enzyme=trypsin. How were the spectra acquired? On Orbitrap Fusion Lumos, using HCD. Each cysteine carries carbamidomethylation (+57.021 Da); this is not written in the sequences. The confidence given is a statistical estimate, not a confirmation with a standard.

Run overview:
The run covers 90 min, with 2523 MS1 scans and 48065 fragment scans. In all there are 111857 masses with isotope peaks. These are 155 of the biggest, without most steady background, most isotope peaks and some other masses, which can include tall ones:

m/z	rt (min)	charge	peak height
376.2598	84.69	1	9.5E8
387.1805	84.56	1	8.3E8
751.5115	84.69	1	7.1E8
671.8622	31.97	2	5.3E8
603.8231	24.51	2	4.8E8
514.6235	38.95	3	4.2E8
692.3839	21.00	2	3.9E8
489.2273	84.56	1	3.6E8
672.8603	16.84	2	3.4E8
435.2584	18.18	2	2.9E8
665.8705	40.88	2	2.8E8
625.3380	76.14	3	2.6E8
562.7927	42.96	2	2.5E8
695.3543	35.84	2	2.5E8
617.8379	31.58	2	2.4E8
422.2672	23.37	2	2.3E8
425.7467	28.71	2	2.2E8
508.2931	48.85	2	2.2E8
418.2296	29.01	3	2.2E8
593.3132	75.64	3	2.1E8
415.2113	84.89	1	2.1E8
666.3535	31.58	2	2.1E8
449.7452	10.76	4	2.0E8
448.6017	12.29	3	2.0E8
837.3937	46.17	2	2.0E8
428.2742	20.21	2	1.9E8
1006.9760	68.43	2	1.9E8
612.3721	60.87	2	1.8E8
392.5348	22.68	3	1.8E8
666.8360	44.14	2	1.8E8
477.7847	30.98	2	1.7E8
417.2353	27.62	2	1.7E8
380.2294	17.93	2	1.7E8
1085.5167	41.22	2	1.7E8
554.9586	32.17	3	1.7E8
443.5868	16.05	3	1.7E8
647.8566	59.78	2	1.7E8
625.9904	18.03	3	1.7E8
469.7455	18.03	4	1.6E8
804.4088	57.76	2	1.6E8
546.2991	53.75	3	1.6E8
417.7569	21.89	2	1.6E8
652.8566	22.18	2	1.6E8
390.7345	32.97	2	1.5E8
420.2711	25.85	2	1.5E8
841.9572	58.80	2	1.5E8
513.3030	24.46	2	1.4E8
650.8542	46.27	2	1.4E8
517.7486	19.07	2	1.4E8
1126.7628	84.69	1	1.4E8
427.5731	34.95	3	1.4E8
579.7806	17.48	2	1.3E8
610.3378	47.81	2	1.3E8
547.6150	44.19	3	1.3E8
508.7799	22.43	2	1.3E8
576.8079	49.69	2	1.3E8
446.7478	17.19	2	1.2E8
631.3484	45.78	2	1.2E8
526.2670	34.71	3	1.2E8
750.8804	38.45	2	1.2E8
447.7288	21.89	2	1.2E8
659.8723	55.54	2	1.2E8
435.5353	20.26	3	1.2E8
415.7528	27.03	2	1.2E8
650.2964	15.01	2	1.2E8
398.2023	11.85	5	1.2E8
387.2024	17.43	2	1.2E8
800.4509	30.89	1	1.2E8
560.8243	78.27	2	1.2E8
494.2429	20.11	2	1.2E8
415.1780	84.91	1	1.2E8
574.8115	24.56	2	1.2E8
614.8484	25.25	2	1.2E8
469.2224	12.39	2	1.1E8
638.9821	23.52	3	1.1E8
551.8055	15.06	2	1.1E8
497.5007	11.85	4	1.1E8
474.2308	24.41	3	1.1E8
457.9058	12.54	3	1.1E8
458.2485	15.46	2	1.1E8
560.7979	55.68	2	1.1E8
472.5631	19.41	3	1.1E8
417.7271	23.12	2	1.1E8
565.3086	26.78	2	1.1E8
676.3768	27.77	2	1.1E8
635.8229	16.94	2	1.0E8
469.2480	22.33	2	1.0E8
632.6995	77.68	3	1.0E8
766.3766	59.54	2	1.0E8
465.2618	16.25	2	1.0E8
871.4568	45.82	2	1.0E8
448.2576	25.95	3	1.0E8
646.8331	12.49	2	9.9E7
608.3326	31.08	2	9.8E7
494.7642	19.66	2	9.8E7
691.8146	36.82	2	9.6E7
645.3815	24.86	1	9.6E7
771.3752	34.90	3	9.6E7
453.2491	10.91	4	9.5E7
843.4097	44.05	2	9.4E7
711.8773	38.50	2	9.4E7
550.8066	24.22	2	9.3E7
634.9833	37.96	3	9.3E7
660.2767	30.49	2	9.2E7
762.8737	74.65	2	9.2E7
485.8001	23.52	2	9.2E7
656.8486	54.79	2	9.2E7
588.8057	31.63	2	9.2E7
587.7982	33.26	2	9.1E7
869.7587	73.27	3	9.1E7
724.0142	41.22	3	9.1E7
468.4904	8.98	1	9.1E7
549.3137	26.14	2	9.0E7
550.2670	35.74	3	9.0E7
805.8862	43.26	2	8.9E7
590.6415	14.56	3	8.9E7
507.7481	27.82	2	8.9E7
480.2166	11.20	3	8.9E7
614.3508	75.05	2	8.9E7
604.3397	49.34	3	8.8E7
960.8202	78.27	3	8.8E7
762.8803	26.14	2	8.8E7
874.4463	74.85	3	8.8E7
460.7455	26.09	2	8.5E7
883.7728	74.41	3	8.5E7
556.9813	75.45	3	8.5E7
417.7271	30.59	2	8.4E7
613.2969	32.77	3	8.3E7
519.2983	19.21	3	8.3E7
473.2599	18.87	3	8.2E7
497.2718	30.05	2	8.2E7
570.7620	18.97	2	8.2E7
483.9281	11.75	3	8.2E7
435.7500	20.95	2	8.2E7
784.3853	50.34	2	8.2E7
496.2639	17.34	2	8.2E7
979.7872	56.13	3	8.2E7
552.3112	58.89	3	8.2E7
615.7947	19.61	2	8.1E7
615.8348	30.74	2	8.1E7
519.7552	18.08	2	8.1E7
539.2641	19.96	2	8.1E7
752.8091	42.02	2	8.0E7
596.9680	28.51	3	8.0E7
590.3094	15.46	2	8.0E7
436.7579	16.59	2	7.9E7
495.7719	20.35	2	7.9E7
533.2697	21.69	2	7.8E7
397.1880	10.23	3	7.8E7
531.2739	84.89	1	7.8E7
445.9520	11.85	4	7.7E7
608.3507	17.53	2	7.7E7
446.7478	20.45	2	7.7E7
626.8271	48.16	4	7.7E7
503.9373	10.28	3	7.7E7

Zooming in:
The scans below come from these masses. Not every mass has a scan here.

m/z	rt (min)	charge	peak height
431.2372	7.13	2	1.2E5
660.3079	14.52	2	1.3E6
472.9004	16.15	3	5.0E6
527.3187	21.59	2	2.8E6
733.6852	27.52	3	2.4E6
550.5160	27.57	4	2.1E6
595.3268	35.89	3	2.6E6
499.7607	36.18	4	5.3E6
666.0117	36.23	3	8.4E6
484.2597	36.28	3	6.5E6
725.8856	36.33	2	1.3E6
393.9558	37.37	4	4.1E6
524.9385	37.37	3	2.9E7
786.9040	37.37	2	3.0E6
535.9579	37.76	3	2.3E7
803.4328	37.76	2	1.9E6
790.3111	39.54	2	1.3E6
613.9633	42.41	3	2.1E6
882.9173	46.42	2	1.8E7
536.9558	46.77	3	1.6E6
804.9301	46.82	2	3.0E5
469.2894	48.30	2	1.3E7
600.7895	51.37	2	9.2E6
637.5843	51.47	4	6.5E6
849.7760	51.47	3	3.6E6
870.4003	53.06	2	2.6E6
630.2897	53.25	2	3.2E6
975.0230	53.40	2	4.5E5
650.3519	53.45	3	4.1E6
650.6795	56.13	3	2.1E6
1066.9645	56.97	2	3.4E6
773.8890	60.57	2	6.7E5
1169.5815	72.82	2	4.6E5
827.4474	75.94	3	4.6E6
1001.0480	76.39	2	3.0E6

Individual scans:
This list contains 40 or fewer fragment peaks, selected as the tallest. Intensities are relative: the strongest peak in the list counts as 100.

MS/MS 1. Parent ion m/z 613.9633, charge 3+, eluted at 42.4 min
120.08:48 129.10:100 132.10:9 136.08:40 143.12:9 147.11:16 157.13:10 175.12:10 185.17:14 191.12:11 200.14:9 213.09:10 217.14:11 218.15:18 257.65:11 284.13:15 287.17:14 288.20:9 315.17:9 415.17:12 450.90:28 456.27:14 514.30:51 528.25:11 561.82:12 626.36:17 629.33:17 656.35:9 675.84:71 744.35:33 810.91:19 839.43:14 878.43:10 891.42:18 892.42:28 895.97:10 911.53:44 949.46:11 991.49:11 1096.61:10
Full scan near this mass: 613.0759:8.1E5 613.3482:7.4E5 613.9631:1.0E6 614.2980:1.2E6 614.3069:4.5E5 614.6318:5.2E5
Best match: VKDGVTYDAFDDPELR (high, 90%)
Assignments: imm. F = 120.08, imm. Y = 136.08, y1 = 175.12, y4++ = 257.65, y2 = 288.20, y5++ = 315.17, y4 = 514.30, y5 = 629.33, y6 = 744.35, b8 = 878.43, y7 = 891.42, b9 = 949.46

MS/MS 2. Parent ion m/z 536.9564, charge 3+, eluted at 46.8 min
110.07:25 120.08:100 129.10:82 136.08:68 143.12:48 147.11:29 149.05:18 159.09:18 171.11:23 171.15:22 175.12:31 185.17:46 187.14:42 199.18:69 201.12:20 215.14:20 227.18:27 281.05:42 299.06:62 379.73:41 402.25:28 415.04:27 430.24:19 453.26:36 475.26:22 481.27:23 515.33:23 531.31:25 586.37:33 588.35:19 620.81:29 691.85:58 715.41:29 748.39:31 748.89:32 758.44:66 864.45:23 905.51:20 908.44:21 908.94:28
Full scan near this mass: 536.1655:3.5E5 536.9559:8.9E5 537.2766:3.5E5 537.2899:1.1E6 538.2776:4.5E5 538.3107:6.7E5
Best match: ILAAHCEVEALLNR (very high, 99%)
Assignments: imm. H = 110.07, y1 = 175.12, a2 = 199.18, b2 = 227.18, y3 = 402.25, y4 = 515.33, y5 = 586.37, y10++ = 620.81, y12++ = 691.85, y6 = 715.41, y13++ = 748.39, y13++ M+1 = 748.89

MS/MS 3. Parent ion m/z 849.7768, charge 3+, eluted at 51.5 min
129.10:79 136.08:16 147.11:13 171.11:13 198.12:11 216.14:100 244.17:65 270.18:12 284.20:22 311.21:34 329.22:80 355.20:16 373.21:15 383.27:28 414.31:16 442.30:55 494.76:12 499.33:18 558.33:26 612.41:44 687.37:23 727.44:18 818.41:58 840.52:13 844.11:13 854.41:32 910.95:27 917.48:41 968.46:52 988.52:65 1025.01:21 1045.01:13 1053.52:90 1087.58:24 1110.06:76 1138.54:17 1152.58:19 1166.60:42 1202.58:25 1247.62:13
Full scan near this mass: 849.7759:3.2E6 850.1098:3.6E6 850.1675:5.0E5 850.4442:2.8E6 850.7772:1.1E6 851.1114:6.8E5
Best match: SKIIGIDLGTTNSCVAVMEGKEPK (very high, 99%)
Assignments: y1-H2O = 129.10, y1 = 147.11, internal IG = 171.11, b2-H2O = 198.12, b2 = 216.14, y2 = 244.17, internal VAV = 270.18, internal IIG = 284.20, b3-H2O = 311.21, b3 = 329.22, y3-H2O = 355.20, y3 = 373.21, a4 = 414.31, b4 = 442.30, y9++ = 494.76, b5 = 499.33, y5 = 558.33, b6 = 612.41, y6 = 687.37, b7 = 727.44, y7 = 818.41, b8 = 840.52, precursor-NH3+++ = 844.11, y16++ = 854.41, y17++ = 910.95, y8 = 917.48, y18++ = 968.46, y9 = 988.52, y19++ = 1025.01, y20-NH3++ = 1045.01, y20++ = 1053.52, y10 = 1087.58, y21++ = 1110.06, b22++ = 1152.58, y22++ = 1166.60, y11 = 1247.62

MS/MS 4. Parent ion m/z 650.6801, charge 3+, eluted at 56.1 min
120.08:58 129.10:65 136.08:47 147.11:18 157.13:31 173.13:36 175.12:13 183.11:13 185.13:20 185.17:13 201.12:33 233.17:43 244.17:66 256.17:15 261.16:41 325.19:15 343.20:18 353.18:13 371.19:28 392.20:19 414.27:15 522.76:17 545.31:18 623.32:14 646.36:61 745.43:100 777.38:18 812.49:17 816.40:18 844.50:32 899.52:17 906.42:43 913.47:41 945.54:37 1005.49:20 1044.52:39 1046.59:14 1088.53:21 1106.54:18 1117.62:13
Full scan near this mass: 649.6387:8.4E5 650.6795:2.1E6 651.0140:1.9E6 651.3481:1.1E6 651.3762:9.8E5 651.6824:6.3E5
Best match: LKDQ[+0.9840]YGAEVTVVTMGLPK (high, 85%)
Assignments: y1-H2O = 129.10, imm. Y = 136.08, y1 = 147.11, internal VT-CO = 173.13, internal VT-H2O = 183.11, internal VT = 201.12, y2 = 244.17, y4 = 414.27, y5 = 545.31, y6 = 646.36, y7 = 745.43, b7 = 777.38, y8 = 844.50, b8 = 906.42, y9 = 945.54, b9 = 1005.49, b10-H2O = 1088.53, b10 = 1106.54

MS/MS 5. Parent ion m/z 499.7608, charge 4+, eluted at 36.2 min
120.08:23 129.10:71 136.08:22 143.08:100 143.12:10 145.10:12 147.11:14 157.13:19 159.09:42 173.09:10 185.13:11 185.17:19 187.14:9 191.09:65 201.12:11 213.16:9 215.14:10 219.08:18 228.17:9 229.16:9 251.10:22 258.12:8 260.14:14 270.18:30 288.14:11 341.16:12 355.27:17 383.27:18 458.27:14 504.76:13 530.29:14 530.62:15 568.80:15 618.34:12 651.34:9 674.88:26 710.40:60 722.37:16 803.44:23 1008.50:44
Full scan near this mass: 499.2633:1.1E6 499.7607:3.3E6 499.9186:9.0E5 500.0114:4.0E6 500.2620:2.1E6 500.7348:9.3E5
Best match: SMATWALVKPESADAYKK (very high, 99%)
Assignments: y1-H2O = 129.10, imm. Y = 136.08, internal AT-CO = 145.10, y1 = 147.11, internal AL-CO = 157.13, imm. W = 159.09, internal AT = 173.09, internal AL = 185.13, internal LV-CO = 185.17, a2 = 191.09, internal LV = 213.16, b2 = 219.08, internal VK = 228.17, internal WA = 258.12, internal TW-CO = 260.14, internal TW = 288.14, y9++ = 504.76, y10++ = 568.80, y11++ = 618.34, b12++ = 651.34, y12++ = 674.88, y13++ = 710.40, y14++ = 803.44, y9 = 1008.50

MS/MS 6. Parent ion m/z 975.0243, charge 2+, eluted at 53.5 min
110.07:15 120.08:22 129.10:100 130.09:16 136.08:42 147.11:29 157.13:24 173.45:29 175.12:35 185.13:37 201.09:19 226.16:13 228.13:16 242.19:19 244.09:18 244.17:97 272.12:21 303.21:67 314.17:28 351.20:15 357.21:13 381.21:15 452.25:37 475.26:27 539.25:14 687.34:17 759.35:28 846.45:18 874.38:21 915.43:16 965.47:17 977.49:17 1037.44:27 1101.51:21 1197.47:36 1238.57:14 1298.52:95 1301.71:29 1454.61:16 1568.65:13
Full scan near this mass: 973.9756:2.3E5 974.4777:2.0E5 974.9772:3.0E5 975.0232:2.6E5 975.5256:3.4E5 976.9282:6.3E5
Best match: LKDQYGAEVTVVTMGLPK (high, 90%)
Assignments: y1-H2O = 129.10, y1-NH3 = 130.09, imm. Y = 136.08, y1 = 147.11, y2-H2O = 226.16, b2 = 242.19, y2 = 244.17, b3 = 357.21, b6-H2O = 687.34, y13 = 1301.71

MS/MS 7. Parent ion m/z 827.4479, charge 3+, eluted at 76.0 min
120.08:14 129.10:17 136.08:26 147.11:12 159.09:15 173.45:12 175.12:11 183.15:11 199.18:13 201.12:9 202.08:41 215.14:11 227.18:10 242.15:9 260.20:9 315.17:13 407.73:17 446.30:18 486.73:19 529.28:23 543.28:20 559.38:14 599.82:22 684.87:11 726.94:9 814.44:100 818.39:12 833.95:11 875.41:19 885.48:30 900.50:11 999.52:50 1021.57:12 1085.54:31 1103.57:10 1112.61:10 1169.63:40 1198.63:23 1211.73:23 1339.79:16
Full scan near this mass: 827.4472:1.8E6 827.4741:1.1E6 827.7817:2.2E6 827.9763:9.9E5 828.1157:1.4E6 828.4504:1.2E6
Best match: LGHFEAYGPILLGLNAPINDLSR (very high, 99%)
Assignments: imm. F = 120.08, imm. Y = 136.08, y1 = 175.12, internal IL-CO = 199.18, internal LS = 201.12, internal IL = 227.18, y7++ = 407.73, b9++ = 486.73, b10++ = 543.28, b11++ = 599.82, b13++ = 684.87, y7 = 814.44, b7 = 818.39, b16++ = 833.95, b8 = 875.41, y8 = 885.48, y9 = 999.52, b10 = 1085.54, y10 = 1112.61, y11 = 1169.63, b11 = 1198.63

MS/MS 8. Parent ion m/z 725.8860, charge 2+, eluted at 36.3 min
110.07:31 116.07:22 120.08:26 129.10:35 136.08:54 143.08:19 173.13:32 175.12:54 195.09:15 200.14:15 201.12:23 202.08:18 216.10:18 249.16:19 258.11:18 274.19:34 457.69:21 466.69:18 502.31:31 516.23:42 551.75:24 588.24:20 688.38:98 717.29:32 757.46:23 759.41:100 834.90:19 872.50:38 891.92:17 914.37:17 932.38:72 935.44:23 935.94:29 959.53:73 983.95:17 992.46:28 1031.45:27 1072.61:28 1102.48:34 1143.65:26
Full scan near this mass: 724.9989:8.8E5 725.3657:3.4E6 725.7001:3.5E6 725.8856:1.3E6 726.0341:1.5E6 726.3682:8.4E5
Best match: AEGLDAHALAVEVR (high, 90%)
Assignments: imm. H = 110.07, y1 = 175.12, b3 = 258.11, y2 = 274.19, y7 = 757.46
Further peaks fit a co-eluting peptide: HGTYEESQVALSLAGEAGAKR, 3+, precursor 725.37. Ions: b2 = 195.09, y5 = 502.31, b5 = 588.24, y7 = 688.38, b6 = 717.29, y8 = 759.41, y9 = 872.50, b8 = 932.38, y10 = 959.53, b9 = 1031.45, y11 = 1072.61, b10 = 1102.48, y12 = 1143.65

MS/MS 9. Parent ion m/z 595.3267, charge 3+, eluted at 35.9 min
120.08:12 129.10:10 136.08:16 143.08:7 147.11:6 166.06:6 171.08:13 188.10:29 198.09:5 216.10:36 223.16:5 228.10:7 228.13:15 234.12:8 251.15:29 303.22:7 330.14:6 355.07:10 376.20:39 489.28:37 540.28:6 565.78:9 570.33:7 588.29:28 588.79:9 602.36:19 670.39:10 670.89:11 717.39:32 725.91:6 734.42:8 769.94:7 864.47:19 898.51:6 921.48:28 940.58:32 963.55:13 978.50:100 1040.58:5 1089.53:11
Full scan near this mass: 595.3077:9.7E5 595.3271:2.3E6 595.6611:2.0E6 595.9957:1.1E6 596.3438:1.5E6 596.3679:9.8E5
Best match: GSTAQSIVAAGLVNPDKR (high, 90%)
Assignments: b3-H2O = 228.10, y2 = 303.22, y11++ = 570.33, y13++ = 670.39, y13++ M+1 = 670.89, y14-NH3++ = 725.91, y14++ = 734.42, y15++ = 769.94, y8 = 898.51, y10 = 1040.58

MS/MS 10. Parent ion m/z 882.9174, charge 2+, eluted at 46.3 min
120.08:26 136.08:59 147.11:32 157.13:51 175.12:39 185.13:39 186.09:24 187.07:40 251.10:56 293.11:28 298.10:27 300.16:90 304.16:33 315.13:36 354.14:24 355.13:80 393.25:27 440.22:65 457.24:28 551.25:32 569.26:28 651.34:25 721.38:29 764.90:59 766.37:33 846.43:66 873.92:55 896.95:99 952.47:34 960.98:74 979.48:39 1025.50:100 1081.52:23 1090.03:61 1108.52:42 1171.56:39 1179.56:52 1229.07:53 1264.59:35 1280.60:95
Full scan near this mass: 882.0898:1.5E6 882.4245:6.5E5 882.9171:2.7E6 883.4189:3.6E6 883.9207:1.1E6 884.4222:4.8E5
Best match: not identified

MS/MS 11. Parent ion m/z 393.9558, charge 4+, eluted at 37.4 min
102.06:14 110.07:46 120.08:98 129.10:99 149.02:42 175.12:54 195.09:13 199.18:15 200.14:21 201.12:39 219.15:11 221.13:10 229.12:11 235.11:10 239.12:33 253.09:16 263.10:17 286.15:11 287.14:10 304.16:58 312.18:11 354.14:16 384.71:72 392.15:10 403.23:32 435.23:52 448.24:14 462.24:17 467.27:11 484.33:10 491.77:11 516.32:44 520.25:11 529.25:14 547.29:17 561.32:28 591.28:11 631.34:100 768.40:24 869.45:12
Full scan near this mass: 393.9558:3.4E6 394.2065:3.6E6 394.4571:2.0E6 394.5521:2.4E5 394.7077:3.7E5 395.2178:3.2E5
Best match: AKFDELTHDLVER (very high, 99%)
Assignments: imm. E = 102.06, imm. H = 110.07, imm. F = 120.08, y1 = 175.12, b2 = 200.14, internal DL-CO = 201.12, internal DL = 229.12, internal FD-CO = 235.11, internal TH = 239.12, internal HD = 253.09, internal FD = 263.10, y2-H2O = 286.15, y2-NH3 = 287.14, y2 = 304.16, internal THD = 354.14, y6++ = 384.71, internal FDE = 392.15, y3 = 403.23, y7++ = 435.23, b4 = 462.24, y8++ = 491.77, y4 = 516.32, b9-H2O++ = 520.25, b9++ = 529.25, y9-H2O++ = 547.29, b5 = 591.28, y5 = 631.34, y6 = 768.40, y7 = 869.45

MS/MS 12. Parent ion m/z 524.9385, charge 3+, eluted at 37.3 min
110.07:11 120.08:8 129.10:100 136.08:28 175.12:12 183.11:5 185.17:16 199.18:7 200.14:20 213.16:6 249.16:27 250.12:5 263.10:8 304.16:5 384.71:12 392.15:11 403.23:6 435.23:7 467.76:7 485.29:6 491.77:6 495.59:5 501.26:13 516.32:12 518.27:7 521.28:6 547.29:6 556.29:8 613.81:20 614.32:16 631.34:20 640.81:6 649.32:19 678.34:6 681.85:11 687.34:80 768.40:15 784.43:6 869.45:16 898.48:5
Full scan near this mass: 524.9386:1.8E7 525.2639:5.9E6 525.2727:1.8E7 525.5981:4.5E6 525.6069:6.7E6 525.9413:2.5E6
Same neutral mass as scan 11, at another charge and at about the same time. Recurring here: scan 11's y3, y4, y5, y6, y6++, y7, y7++ and y8++.
Best match: AKFDELTHDLVER (very high, 99%)
Assignments: imm. H = 110.07, imm. F = 120.08, y1 = 175.12, b2-NH3 = 183.11, internal LV-CO = 185.17, b2 = 200.14, internal LV = 213.16, internal FD = 263.10, y2 = 304.16, y6++ = 384.71, internal FDE = 392.15, y3 = 403.23, y7++ = 435.23, y8++ = 491.77, y12+++ = 501.26, y4 = 516.32, y9-H2O++ = 547.29, y9++ = 556.29, y10++ = 613.81, y5-NH3 = 614.32, y5 = 631.34, y11-H2O++ = 678.34, y11++ = 687.34, y6 = 768.40, y7 = 869.45

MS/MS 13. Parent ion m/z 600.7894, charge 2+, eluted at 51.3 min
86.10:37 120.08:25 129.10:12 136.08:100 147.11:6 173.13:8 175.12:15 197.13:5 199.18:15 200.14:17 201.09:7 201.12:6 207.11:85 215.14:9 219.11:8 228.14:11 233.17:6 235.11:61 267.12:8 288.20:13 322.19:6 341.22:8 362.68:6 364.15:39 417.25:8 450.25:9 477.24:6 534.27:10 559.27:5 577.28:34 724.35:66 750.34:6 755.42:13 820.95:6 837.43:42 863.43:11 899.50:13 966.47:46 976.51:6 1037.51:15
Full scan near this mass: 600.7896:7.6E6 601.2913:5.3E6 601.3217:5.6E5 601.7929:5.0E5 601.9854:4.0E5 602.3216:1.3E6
Best match: YAELFCELR (very high, 99%)
Assignments: imm. L/I = 86.10, imm. F = 120.08, imm. Y = 136.08, y1 = 175.12, internal AE = 201.09, a2 = 207.11, b2 = 235.11, y2 = 288.20, y5++ = 362.68, b3 = 364.15, y3 = 417.25, b4 = 477.24, y4-H2O = 559.27, y4 = 577.28, y5 = 724.35, y6 = 837.43, y7 = 966.47, y8 = 1037.51

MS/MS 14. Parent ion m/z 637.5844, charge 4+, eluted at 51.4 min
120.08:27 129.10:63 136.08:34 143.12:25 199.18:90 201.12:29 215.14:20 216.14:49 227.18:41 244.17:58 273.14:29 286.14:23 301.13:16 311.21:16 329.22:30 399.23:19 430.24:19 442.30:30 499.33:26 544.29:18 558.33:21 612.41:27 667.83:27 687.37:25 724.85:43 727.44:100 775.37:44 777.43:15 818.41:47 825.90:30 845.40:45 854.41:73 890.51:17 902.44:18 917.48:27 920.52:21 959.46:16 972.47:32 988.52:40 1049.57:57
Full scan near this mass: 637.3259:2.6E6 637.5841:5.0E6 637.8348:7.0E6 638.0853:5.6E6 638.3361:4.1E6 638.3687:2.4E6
The same neutral mass as scan 3, in a different charge state and at about the same time. Recurring here: that scan's b7, y2, y5, y6, y7, y8, y9 and y16++.
Best match: SKIIGIDLGTTNSCVAVMEGKEPK (very high, 99%)
Assignments: y1-H2O = 129.10, internal II-CO = 199.18, b2 = 216.14, internal II = 227.18, y2 = 244.17, internal GID = 286.14, b3-H2O = 311.21, b3 = 329.22, internal IGID = 399.23, b4 = 442.30, b5 = 499.33, y5 = 558.33, b6 = 612.41, y12++ = 667.83, y6 = 687.37, y13++ = 724.85, b7 = 727.44, y14++ = 775.37, y7 = 818.41, y15++ = 825.90, y16-H2O++ = 845.40, y16++ = 854.41, y17-NH3++ = 902.44, y8 = 917.48, y18-H2O++ = 959.46, y9 = 988.52

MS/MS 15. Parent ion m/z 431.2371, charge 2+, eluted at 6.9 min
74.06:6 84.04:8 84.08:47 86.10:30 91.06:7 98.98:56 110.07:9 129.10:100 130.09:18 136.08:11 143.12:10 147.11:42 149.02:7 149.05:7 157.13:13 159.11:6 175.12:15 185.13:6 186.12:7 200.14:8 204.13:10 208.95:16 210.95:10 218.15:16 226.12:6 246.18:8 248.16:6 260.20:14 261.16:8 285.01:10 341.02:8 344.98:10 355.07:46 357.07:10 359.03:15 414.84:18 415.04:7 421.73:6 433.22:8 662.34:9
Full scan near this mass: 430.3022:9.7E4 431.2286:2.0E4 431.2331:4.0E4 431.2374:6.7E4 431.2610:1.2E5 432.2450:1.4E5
Best match: not identified

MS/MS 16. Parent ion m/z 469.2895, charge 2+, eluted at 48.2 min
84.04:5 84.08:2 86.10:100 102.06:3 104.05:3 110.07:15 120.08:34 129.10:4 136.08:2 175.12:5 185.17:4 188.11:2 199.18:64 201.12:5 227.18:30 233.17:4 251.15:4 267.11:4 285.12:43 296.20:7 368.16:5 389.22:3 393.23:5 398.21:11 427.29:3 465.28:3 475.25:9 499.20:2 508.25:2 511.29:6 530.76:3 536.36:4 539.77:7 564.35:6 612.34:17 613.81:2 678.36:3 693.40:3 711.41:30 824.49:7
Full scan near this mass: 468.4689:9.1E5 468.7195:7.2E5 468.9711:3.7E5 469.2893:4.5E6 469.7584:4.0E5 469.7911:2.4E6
Best match: ILVTLLHE (very high, 99%)
Assignments: imm. E-H2O = 84.04, imm. L/I = 86.10, imm. E = 102.06, imm. H = 110.07, a2 = 199.18, internal VT = 201.12, b2 = 227.18, internal LH = 251.15, y2-H2O = 267.11, y2 = 285.12, y3 = 398.21, b4 = 427.29, internal TLLH = 465.28, y4 = 511.29, y5 = 612.34, y6-H2O = 693.40, y6 = 711.41, y7 = 824.49

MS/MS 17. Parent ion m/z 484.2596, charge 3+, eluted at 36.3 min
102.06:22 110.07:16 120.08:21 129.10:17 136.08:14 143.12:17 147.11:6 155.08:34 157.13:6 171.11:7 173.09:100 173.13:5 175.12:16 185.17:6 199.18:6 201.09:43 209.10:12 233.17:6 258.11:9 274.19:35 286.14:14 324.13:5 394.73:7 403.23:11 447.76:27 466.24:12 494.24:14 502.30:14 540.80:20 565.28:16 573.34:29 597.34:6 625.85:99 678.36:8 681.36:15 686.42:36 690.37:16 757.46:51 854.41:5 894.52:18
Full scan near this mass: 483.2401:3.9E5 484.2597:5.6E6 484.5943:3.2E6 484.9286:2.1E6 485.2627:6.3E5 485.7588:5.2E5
Same neutral mass as scan 8, at another charge and at about the same time. The peaks in common include that scan's b3, y1, y2 and y7.
Best match: AEGLDAHALAVEVR (very high, 99%)
Assignments: imm. E = 102.06, imm. H = 110.07, internal GL-CO = 143.12, internal GL = 171.11, a2 = 173.09, y1 = 175.12, b2 = 201.09, internal AH = 209.10, b3 = 258.11, y2 = 274.19, internal GLD = 286.14, internal DAH = 324.13, y3 = 403.23, y8++ = 447.76, y4 = 502.30, y10++ = 540.80, y5 = 573.34, y11++ = 597.34, y12++ = 625.85, y13-H2O++ = 681.36, y6 = 686.42, y13++ = 690.37, y7 = 757.46, y8 = 894.52

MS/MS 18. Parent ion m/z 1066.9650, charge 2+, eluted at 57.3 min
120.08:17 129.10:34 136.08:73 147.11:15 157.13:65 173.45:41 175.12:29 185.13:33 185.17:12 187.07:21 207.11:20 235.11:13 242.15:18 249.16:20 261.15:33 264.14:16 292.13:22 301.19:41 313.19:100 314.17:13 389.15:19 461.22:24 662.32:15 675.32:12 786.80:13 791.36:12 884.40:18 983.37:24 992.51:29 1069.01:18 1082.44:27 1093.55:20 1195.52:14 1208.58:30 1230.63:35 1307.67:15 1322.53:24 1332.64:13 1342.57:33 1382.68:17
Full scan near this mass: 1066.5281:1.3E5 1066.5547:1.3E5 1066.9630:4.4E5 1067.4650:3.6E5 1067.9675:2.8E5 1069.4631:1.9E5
Best match: AIQYGEEPDTHGWCEVIE (high, 90%)
Assignments: imm. Y = 136.08, a2 = 157.13, b2 = 185.13, y2 = 261.15, b3 = 313.19, internal CEV = 389.15, b6 = 662.32, b7 = 791.36, y11 = 1342.57

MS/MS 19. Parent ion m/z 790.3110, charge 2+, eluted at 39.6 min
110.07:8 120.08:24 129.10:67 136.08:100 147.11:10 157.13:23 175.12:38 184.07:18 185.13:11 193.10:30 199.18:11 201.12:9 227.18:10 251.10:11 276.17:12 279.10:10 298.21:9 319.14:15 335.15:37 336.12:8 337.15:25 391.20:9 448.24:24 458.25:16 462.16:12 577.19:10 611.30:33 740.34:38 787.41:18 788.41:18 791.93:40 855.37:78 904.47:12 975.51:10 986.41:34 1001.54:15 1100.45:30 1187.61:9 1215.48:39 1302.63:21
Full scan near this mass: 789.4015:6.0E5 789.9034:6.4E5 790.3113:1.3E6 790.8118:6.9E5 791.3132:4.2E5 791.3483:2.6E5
Best match: GSGYDNMDEYICR (very high, 99%)
Assignments: imm. Y = 136.08, y1 = 175.12, b3-H2O = 184.07, internal YD-CO = 251.10, internal YD = 279.10, y2 = 335.15, internal GYD = 336.12, y3 = 448.24, b5-H2O = 462.16, b6-NH3 = 577.19, y4 = 611.30, y5 = 740.34, y6 = 855.37, y7 = 986.41, y8 = 1100.45, y9 = 1215.48

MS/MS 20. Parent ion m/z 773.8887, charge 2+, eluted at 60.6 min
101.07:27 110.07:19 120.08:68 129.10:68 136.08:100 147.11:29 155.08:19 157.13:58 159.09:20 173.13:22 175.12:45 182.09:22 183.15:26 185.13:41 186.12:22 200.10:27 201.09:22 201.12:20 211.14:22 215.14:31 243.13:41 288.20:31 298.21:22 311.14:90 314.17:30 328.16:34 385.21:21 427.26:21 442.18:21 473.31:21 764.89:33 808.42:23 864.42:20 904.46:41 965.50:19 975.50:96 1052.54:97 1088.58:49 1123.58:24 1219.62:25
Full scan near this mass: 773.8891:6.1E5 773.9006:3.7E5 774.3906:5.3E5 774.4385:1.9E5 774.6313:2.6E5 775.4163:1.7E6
Best match: QAQMLAENLMEIR (very high, 99%)
Assignments: a1 = 101.07, y1 = 175.12, b2-H2O = 182.09, b2 = 200.10, y2 = 288.20, b3-NH3 = 311.14, internal LAE = 314.17, b3 = 328.16, b4-NH3 = 442.18, precursor-H2O++ = 764.89, y7 = 904.46, y8 = 975.50, y9 = 1088.58, y10 = 1219.62

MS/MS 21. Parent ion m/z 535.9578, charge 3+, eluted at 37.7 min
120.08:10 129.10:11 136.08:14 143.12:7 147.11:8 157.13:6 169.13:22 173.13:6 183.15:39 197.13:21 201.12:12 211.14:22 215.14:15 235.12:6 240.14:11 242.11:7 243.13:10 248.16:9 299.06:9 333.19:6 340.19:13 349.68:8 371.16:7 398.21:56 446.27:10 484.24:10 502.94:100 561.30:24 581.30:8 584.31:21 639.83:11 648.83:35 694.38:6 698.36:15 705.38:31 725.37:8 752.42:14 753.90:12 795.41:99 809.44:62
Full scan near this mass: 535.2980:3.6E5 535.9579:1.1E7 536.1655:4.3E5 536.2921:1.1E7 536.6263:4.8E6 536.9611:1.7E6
Best match: not identified

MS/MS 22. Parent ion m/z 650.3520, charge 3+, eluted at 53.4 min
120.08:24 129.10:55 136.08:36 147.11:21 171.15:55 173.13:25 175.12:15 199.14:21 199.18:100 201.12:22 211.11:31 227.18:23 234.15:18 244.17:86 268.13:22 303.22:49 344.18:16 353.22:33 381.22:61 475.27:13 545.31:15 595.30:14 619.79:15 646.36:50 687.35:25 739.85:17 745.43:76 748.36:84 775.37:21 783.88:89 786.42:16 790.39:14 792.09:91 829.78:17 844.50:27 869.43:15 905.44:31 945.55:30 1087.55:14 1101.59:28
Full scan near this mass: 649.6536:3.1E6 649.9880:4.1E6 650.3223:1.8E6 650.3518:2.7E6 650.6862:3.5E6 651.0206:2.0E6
Relative to scan 4, this peptide measures about 0.98 Da lighter. The peaks in common include that scan's y1, y2, y5, y6, y7, y8 and y9. Shifted by that mass: that scan's b8 to 905.44.
Best match: LKDQYGAEVTVVTMGLPK (high, 90%)
Assignments: y1-H2O = 129.10, imm. Y = 136.08, y1 = 147.11, y2 = 244.17, b6-H2O++ = 344.18, y5 = 545.31, y6 = 646.36, b6-H2O = 687.35, y7 = 745.43, y8 = 844.50, b8 = 905.44, y9 = 945.55, b10-H2O = 1087.55

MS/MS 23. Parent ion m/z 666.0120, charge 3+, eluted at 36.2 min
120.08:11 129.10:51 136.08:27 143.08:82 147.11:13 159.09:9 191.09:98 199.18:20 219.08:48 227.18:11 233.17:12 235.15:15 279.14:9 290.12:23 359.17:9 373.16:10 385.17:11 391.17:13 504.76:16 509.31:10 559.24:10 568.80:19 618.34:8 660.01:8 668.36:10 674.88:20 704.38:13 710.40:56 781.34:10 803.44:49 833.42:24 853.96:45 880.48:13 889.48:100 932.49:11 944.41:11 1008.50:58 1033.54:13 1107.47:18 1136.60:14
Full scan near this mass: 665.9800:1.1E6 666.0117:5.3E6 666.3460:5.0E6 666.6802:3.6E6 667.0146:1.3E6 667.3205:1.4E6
Same neutral mass as scan 5, at another charge and at about the same time. Recurring here: scan 5's y1, y9, y9++, y10++, y11++, y12++, y13++ and y14++.
Best match: SMATWALVKPESADAYKK (very high, 99%)
Assignments: y1-H2O = 129.10, imm. Y = 136.08, y1 = 147.11, imm. W = 159.09, a2 = 191.09, b2 = 219.08, b3 = 290.12, internal ATW = 359.17, b4-H2O = 373.16, internal PESA = 385.17, b4 = 391.17, y9++ = 504.76, y4 = 509.31, b5-H2O = 559.24, y10++ = 568.80, y11++ = 618.34, precursor-H2O+++ = 660.01, y12++ = 674.88, y13++ = 710.40, y14++ = 803.44, y15++ = 853.96, y16-H2O++ = 880.48, y16++ = 889.48, y9 = 1008.50, y10 = 1136.60

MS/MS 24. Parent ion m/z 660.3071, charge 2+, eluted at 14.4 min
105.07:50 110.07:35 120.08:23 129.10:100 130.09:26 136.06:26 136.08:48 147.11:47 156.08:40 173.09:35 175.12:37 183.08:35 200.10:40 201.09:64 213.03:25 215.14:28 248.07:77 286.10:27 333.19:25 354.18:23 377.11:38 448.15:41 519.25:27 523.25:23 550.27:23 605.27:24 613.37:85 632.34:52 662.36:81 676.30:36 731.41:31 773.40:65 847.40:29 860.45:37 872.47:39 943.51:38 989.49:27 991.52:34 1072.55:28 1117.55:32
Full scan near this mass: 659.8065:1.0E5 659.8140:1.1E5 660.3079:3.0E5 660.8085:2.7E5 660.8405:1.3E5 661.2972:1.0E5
Best match: SCEAVCPQQLK (very high, 99%)
Assignments: y1-H2O = 129.10, y1-NH3 = 130.09, y1 = 147.11, b2 = 248.07, internal PQQ = 354.18, b3 = 377.11, b4 = 448.15, y5 = 613.37, y6 = 773.40, y7 = 872.47, y8 = 943.51, y9 = 1072.55

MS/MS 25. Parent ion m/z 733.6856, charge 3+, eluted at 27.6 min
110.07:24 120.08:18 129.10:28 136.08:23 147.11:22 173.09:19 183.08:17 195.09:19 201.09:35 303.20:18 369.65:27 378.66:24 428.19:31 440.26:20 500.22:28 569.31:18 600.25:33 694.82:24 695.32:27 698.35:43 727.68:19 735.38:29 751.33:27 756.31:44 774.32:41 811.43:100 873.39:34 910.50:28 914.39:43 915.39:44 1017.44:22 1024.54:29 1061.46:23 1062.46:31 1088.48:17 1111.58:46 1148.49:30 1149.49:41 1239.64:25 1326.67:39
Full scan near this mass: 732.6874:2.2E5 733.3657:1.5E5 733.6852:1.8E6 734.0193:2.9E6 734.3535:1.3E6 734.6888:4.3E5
Best match: HGNYGASSVSGASNVLEEHGVK (very high, 99%)
Assignments: imm. H = 110.07, y1-H2O = 129.10, imm. Y = 136.08, y1 = 147.11, b2 = 195.09, y3 = 303.20, b8-H2O++ = 378.66, b9-H2O++ = 428.19, y4 = 440.26, b11-H2O++ = 500.22, y5 = 569.31, b6 = 600.25, b15++ = 694.82, b15++ M+1 = 695.32, y6 = 698.35, precursor-H2O+++ = 727.68, b8-H2O = 756.31, b8 = 774.32, y7 = 811.43, b9 = 873.39, y8 = 910.50, b11 = 1017.44, y9 = 1024.54, b12 = 1088.48, y10 = 1111.58, y12 = 1239.64, y13 = 1326.67

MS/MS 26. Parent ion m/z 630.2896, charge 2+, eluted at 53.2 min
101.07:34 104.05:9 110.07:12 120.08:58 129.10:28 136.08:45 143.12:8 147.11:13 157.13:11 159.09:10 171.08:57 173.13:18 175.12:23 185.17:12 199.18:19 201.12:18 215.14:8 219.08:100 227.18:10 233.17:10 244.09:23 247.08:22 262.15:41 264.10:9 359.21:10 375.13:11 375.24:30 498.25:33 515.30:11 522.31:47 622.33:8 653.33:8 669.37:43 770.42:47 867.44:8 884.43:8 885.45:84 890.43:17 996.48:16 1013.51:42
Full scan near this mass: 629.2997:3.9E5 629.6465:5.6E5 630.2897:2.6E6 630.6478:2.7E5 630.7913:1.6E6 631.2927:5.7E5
Best match: DMQDTFFISR (very high, 99%)
Assignments: imm. Q = 101.07, imm. M = 104.05, imm. F = 120.08, internal IS-CO = 173.13, y1 = 175.12, internal IS = 201.12, a2 = 219.08, internal QD = 244.09, b2 = 247.08, y2 = 262.15, b3 = 375.13, y3 = 375.24, y8-H2O++ = 498.25, y4 = 522.31, y5 = 669.37, y6 = 770.42, y7-H2O = 867.44, y7 = 885.45, y8-NH3 = 996.48, y8 = 1013.51

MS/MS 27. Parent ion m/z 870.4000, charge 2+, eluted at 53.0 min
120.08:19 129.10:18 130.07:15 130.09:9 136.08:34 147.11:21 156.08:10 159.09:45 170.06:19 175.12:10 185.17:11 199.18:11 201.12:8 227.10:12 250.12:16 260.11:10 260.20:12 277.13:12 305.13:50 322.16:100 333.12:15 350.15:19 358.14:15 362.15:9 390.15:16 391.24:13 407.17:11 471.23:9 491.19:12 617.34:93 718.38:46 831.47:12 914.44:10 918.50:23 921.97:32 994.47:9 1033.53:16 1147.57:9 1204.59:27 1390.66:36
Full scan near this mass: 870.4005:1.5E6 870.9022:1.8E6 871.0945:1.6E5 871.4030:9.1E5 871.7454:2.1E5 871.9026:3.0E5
Best match: unidentified

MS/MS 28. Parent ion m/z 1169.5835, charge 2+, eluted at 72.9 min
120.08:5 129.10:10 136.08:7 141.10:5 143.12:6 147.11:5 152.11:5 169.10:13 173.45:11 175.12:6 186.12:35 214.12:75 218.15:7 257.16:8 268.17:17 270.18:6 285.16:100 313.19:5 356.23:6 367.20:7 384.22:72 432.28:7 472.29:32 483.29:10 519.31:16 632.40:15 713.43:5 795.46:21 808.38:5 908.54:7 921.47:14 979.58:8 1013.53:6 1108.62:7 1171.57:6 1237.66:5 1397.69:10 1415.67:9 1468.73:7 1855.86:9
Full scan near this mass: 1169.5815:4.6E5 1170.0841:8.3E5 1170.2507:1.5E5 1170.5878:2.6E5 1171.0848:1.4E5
Best match: NVAVVGGGDTACEEALYLSTLAK (very high, 99%)
Assignments: y1-H2O = 129.10, imm. Y = 136.08, y1 = 147.11, a2 = 186.12, b2 = 214.12, y2 = 218.15, a3 = 257.16, internal VAV = 270.18, b3 = 285.16, internal VVGG = 313.19, a4 = 356.23, b4-NH3 = 367.20, b4 = 384.22, y4 = 432.28, b5 = 483.29, y5 = 519.31, y6 = 632.40, y7 = 795.46, y8 = 908.54, y9 = 979.58, y10 = 1108.62, y11 = 1237.66, y12 = 1397.69, y13 = 1468.73, y18 = 1855.86

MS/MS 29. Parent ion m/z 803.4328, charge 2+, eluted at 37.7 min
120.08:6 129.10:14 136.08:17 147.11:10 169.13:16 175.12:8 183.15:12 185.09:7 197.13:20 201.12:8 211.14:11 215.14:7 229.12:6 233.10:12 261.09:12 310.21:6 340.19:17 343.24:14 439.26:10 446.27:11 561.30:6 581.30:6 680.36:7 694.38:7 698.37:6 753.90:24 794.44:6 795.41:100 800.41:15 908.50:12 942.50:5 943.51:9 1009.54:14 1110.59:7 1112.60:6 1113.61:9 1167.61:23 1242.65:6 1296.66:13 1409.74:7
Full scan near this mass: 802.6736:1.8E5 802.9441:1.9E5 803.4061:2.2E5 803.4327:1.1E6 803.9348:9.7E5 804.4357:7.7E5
Best match: unassigned

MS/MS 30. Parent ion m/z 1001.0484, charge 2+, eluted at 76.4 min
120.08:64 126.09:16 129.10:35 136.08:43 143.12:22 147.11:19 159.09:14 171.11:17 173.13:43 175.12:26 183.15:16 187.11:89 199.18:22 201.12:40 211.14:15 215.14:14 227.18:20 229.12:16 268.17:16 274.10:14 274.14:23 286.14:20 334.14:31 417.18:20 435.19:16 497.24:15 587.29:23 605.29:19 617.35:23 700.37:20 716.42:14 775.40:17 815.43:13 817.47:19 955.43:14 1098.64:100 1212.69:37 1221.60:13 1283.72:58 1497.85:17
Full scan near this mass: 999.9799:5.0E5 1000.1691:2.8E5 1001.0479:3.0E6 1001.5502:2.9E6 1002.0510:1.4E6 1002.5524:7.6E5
Best match: AVFGETIANPALTVLDIEK (very high, 99%)
Assignments: imm. F = 120.08, y1-H2O = 129.10, a2 = 143.12, y1 = 147.11, b2 = 171.11, internal TV-CO = 173.13, internal TV = 201.12, internal TI = 215.14, internal LD = 229.12, internal FGE = 334.14, internal FGET = 435.19, b6-H2O = 587.29, b6 = 605.29, y5 = 617.35, b7-H2O = 700.37, y6 = 716.42, y7 = 817.47, y10 = 1098.64, y11 = 1212.69, y12 = 1283.72

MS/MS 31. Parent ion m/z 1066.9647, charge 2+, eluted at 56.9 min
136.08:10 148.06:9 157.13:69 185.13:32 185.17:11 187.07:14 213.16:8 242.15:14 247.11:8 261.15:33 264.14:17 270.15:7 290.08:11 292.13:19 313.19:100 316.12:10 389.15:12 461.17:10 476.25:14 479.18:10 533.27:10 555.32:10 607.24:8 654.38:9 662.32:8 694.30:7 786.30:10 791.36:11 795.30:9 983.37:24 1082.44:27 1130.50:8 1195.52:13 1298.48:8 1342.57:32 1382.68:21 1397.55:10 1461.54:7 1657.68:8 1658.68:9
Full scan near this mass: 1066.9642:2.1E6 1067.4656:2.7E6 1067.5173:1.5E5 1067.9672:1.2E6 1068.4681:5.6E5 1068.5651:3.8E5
The same precursor as scan 18 and at about the same time. The peaks in common include that scan's b2, b3, b6, b7, y2 and y11.
Best match: AIQYGEEPDTHGWCEVIE (very high, 99%)
Assignments: imm. Y = 136.08, y1 = 148.06, a2 = 157.13, b2 = 185.13, internal VI-CO = 185.17, internal GE = 187.07, internal VI = 213.16, internal IQ = 242.15, y2 = 261.15, internal QY-CO = 264.14, internal CE = 290.08, internal QY = 292.13, b3 = 313.19, internal GEE = 316.12, internal CEV = 389.15, b4 = 476.25, internal YGEE = 479.18, b5 = 533.27, b6 = 662.32, internal PDTHGW = 694.30, b7 = 791.36, y9 = 1130.50, y11 = 1342.57, y14 = 1657.68, y14 M+1 = 1658.68

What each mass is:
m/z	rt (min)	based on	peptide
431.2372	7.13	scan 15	not assigned
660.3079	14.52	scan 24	SCEAVCPQQLK
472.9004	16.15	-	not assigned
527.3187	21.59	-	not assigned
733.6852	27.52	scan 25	HGNYGASSVSGASNVLEEHGVK
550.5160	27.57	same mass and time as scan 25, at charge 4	HGNYGASSVSGASNVLEEHGVK
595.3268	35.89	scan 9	GSTAQSIVAAGLVNPDKR
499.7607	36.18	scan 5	SMATWALVKPESADAYKK
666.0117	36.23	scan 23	SMATWALVKPESADAYKK
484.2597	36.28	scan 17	AEGLDAHALAVEVR
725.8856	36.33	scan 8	AEGLDAHALAVEVR
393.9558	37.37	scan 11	AKFDELTHDLVER
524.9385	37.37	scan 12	AKFDELTHDLVER
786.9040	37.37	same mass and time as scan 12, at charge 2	AKFDELTHDLVER
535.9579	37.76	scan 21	not assigned
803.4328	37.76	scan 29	not assigned
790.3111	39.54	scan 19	GSGYDNMDEYICR
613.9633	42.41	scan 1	VKDGVTYDAFDDPELR
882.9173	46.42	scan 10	not assigned
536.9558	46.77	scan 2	ILAAHCEVEALLNR
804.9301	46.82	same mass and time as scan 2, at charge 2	ILAAHCEVEALLNR
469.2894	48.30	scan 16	ILVTLLHE
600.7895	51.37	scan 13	YAELFCELR
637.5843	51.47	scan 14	SKIIGIDLGTTNSCVAVMEGKEPK
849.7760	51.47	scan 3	SKIIGIDLGTTNSCVAVMEGKEPK
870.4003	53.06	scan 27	not assigned
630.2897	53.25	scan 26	DMQDTFFISR
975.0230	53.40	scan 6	LKDQYGAEVTVVTMGLPK
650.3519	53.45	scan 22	LKDQYGAEVTVVTMGLPK
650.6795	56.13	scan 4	LKDQ[+0.9840]YGAEVTVVTMGLPK
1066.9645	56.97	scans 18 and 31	AIQYGEEPDTHGWCEVIE
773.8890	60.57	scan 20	QAQMLAENLMEIR
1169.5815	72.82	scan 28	NVAVVGGGDTACEEALYLSTLAK
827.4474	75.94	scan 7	LGHFEAYGPILLGLNAPINDLSR
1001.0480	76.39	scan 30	AVFGETIANPALTVLDIEK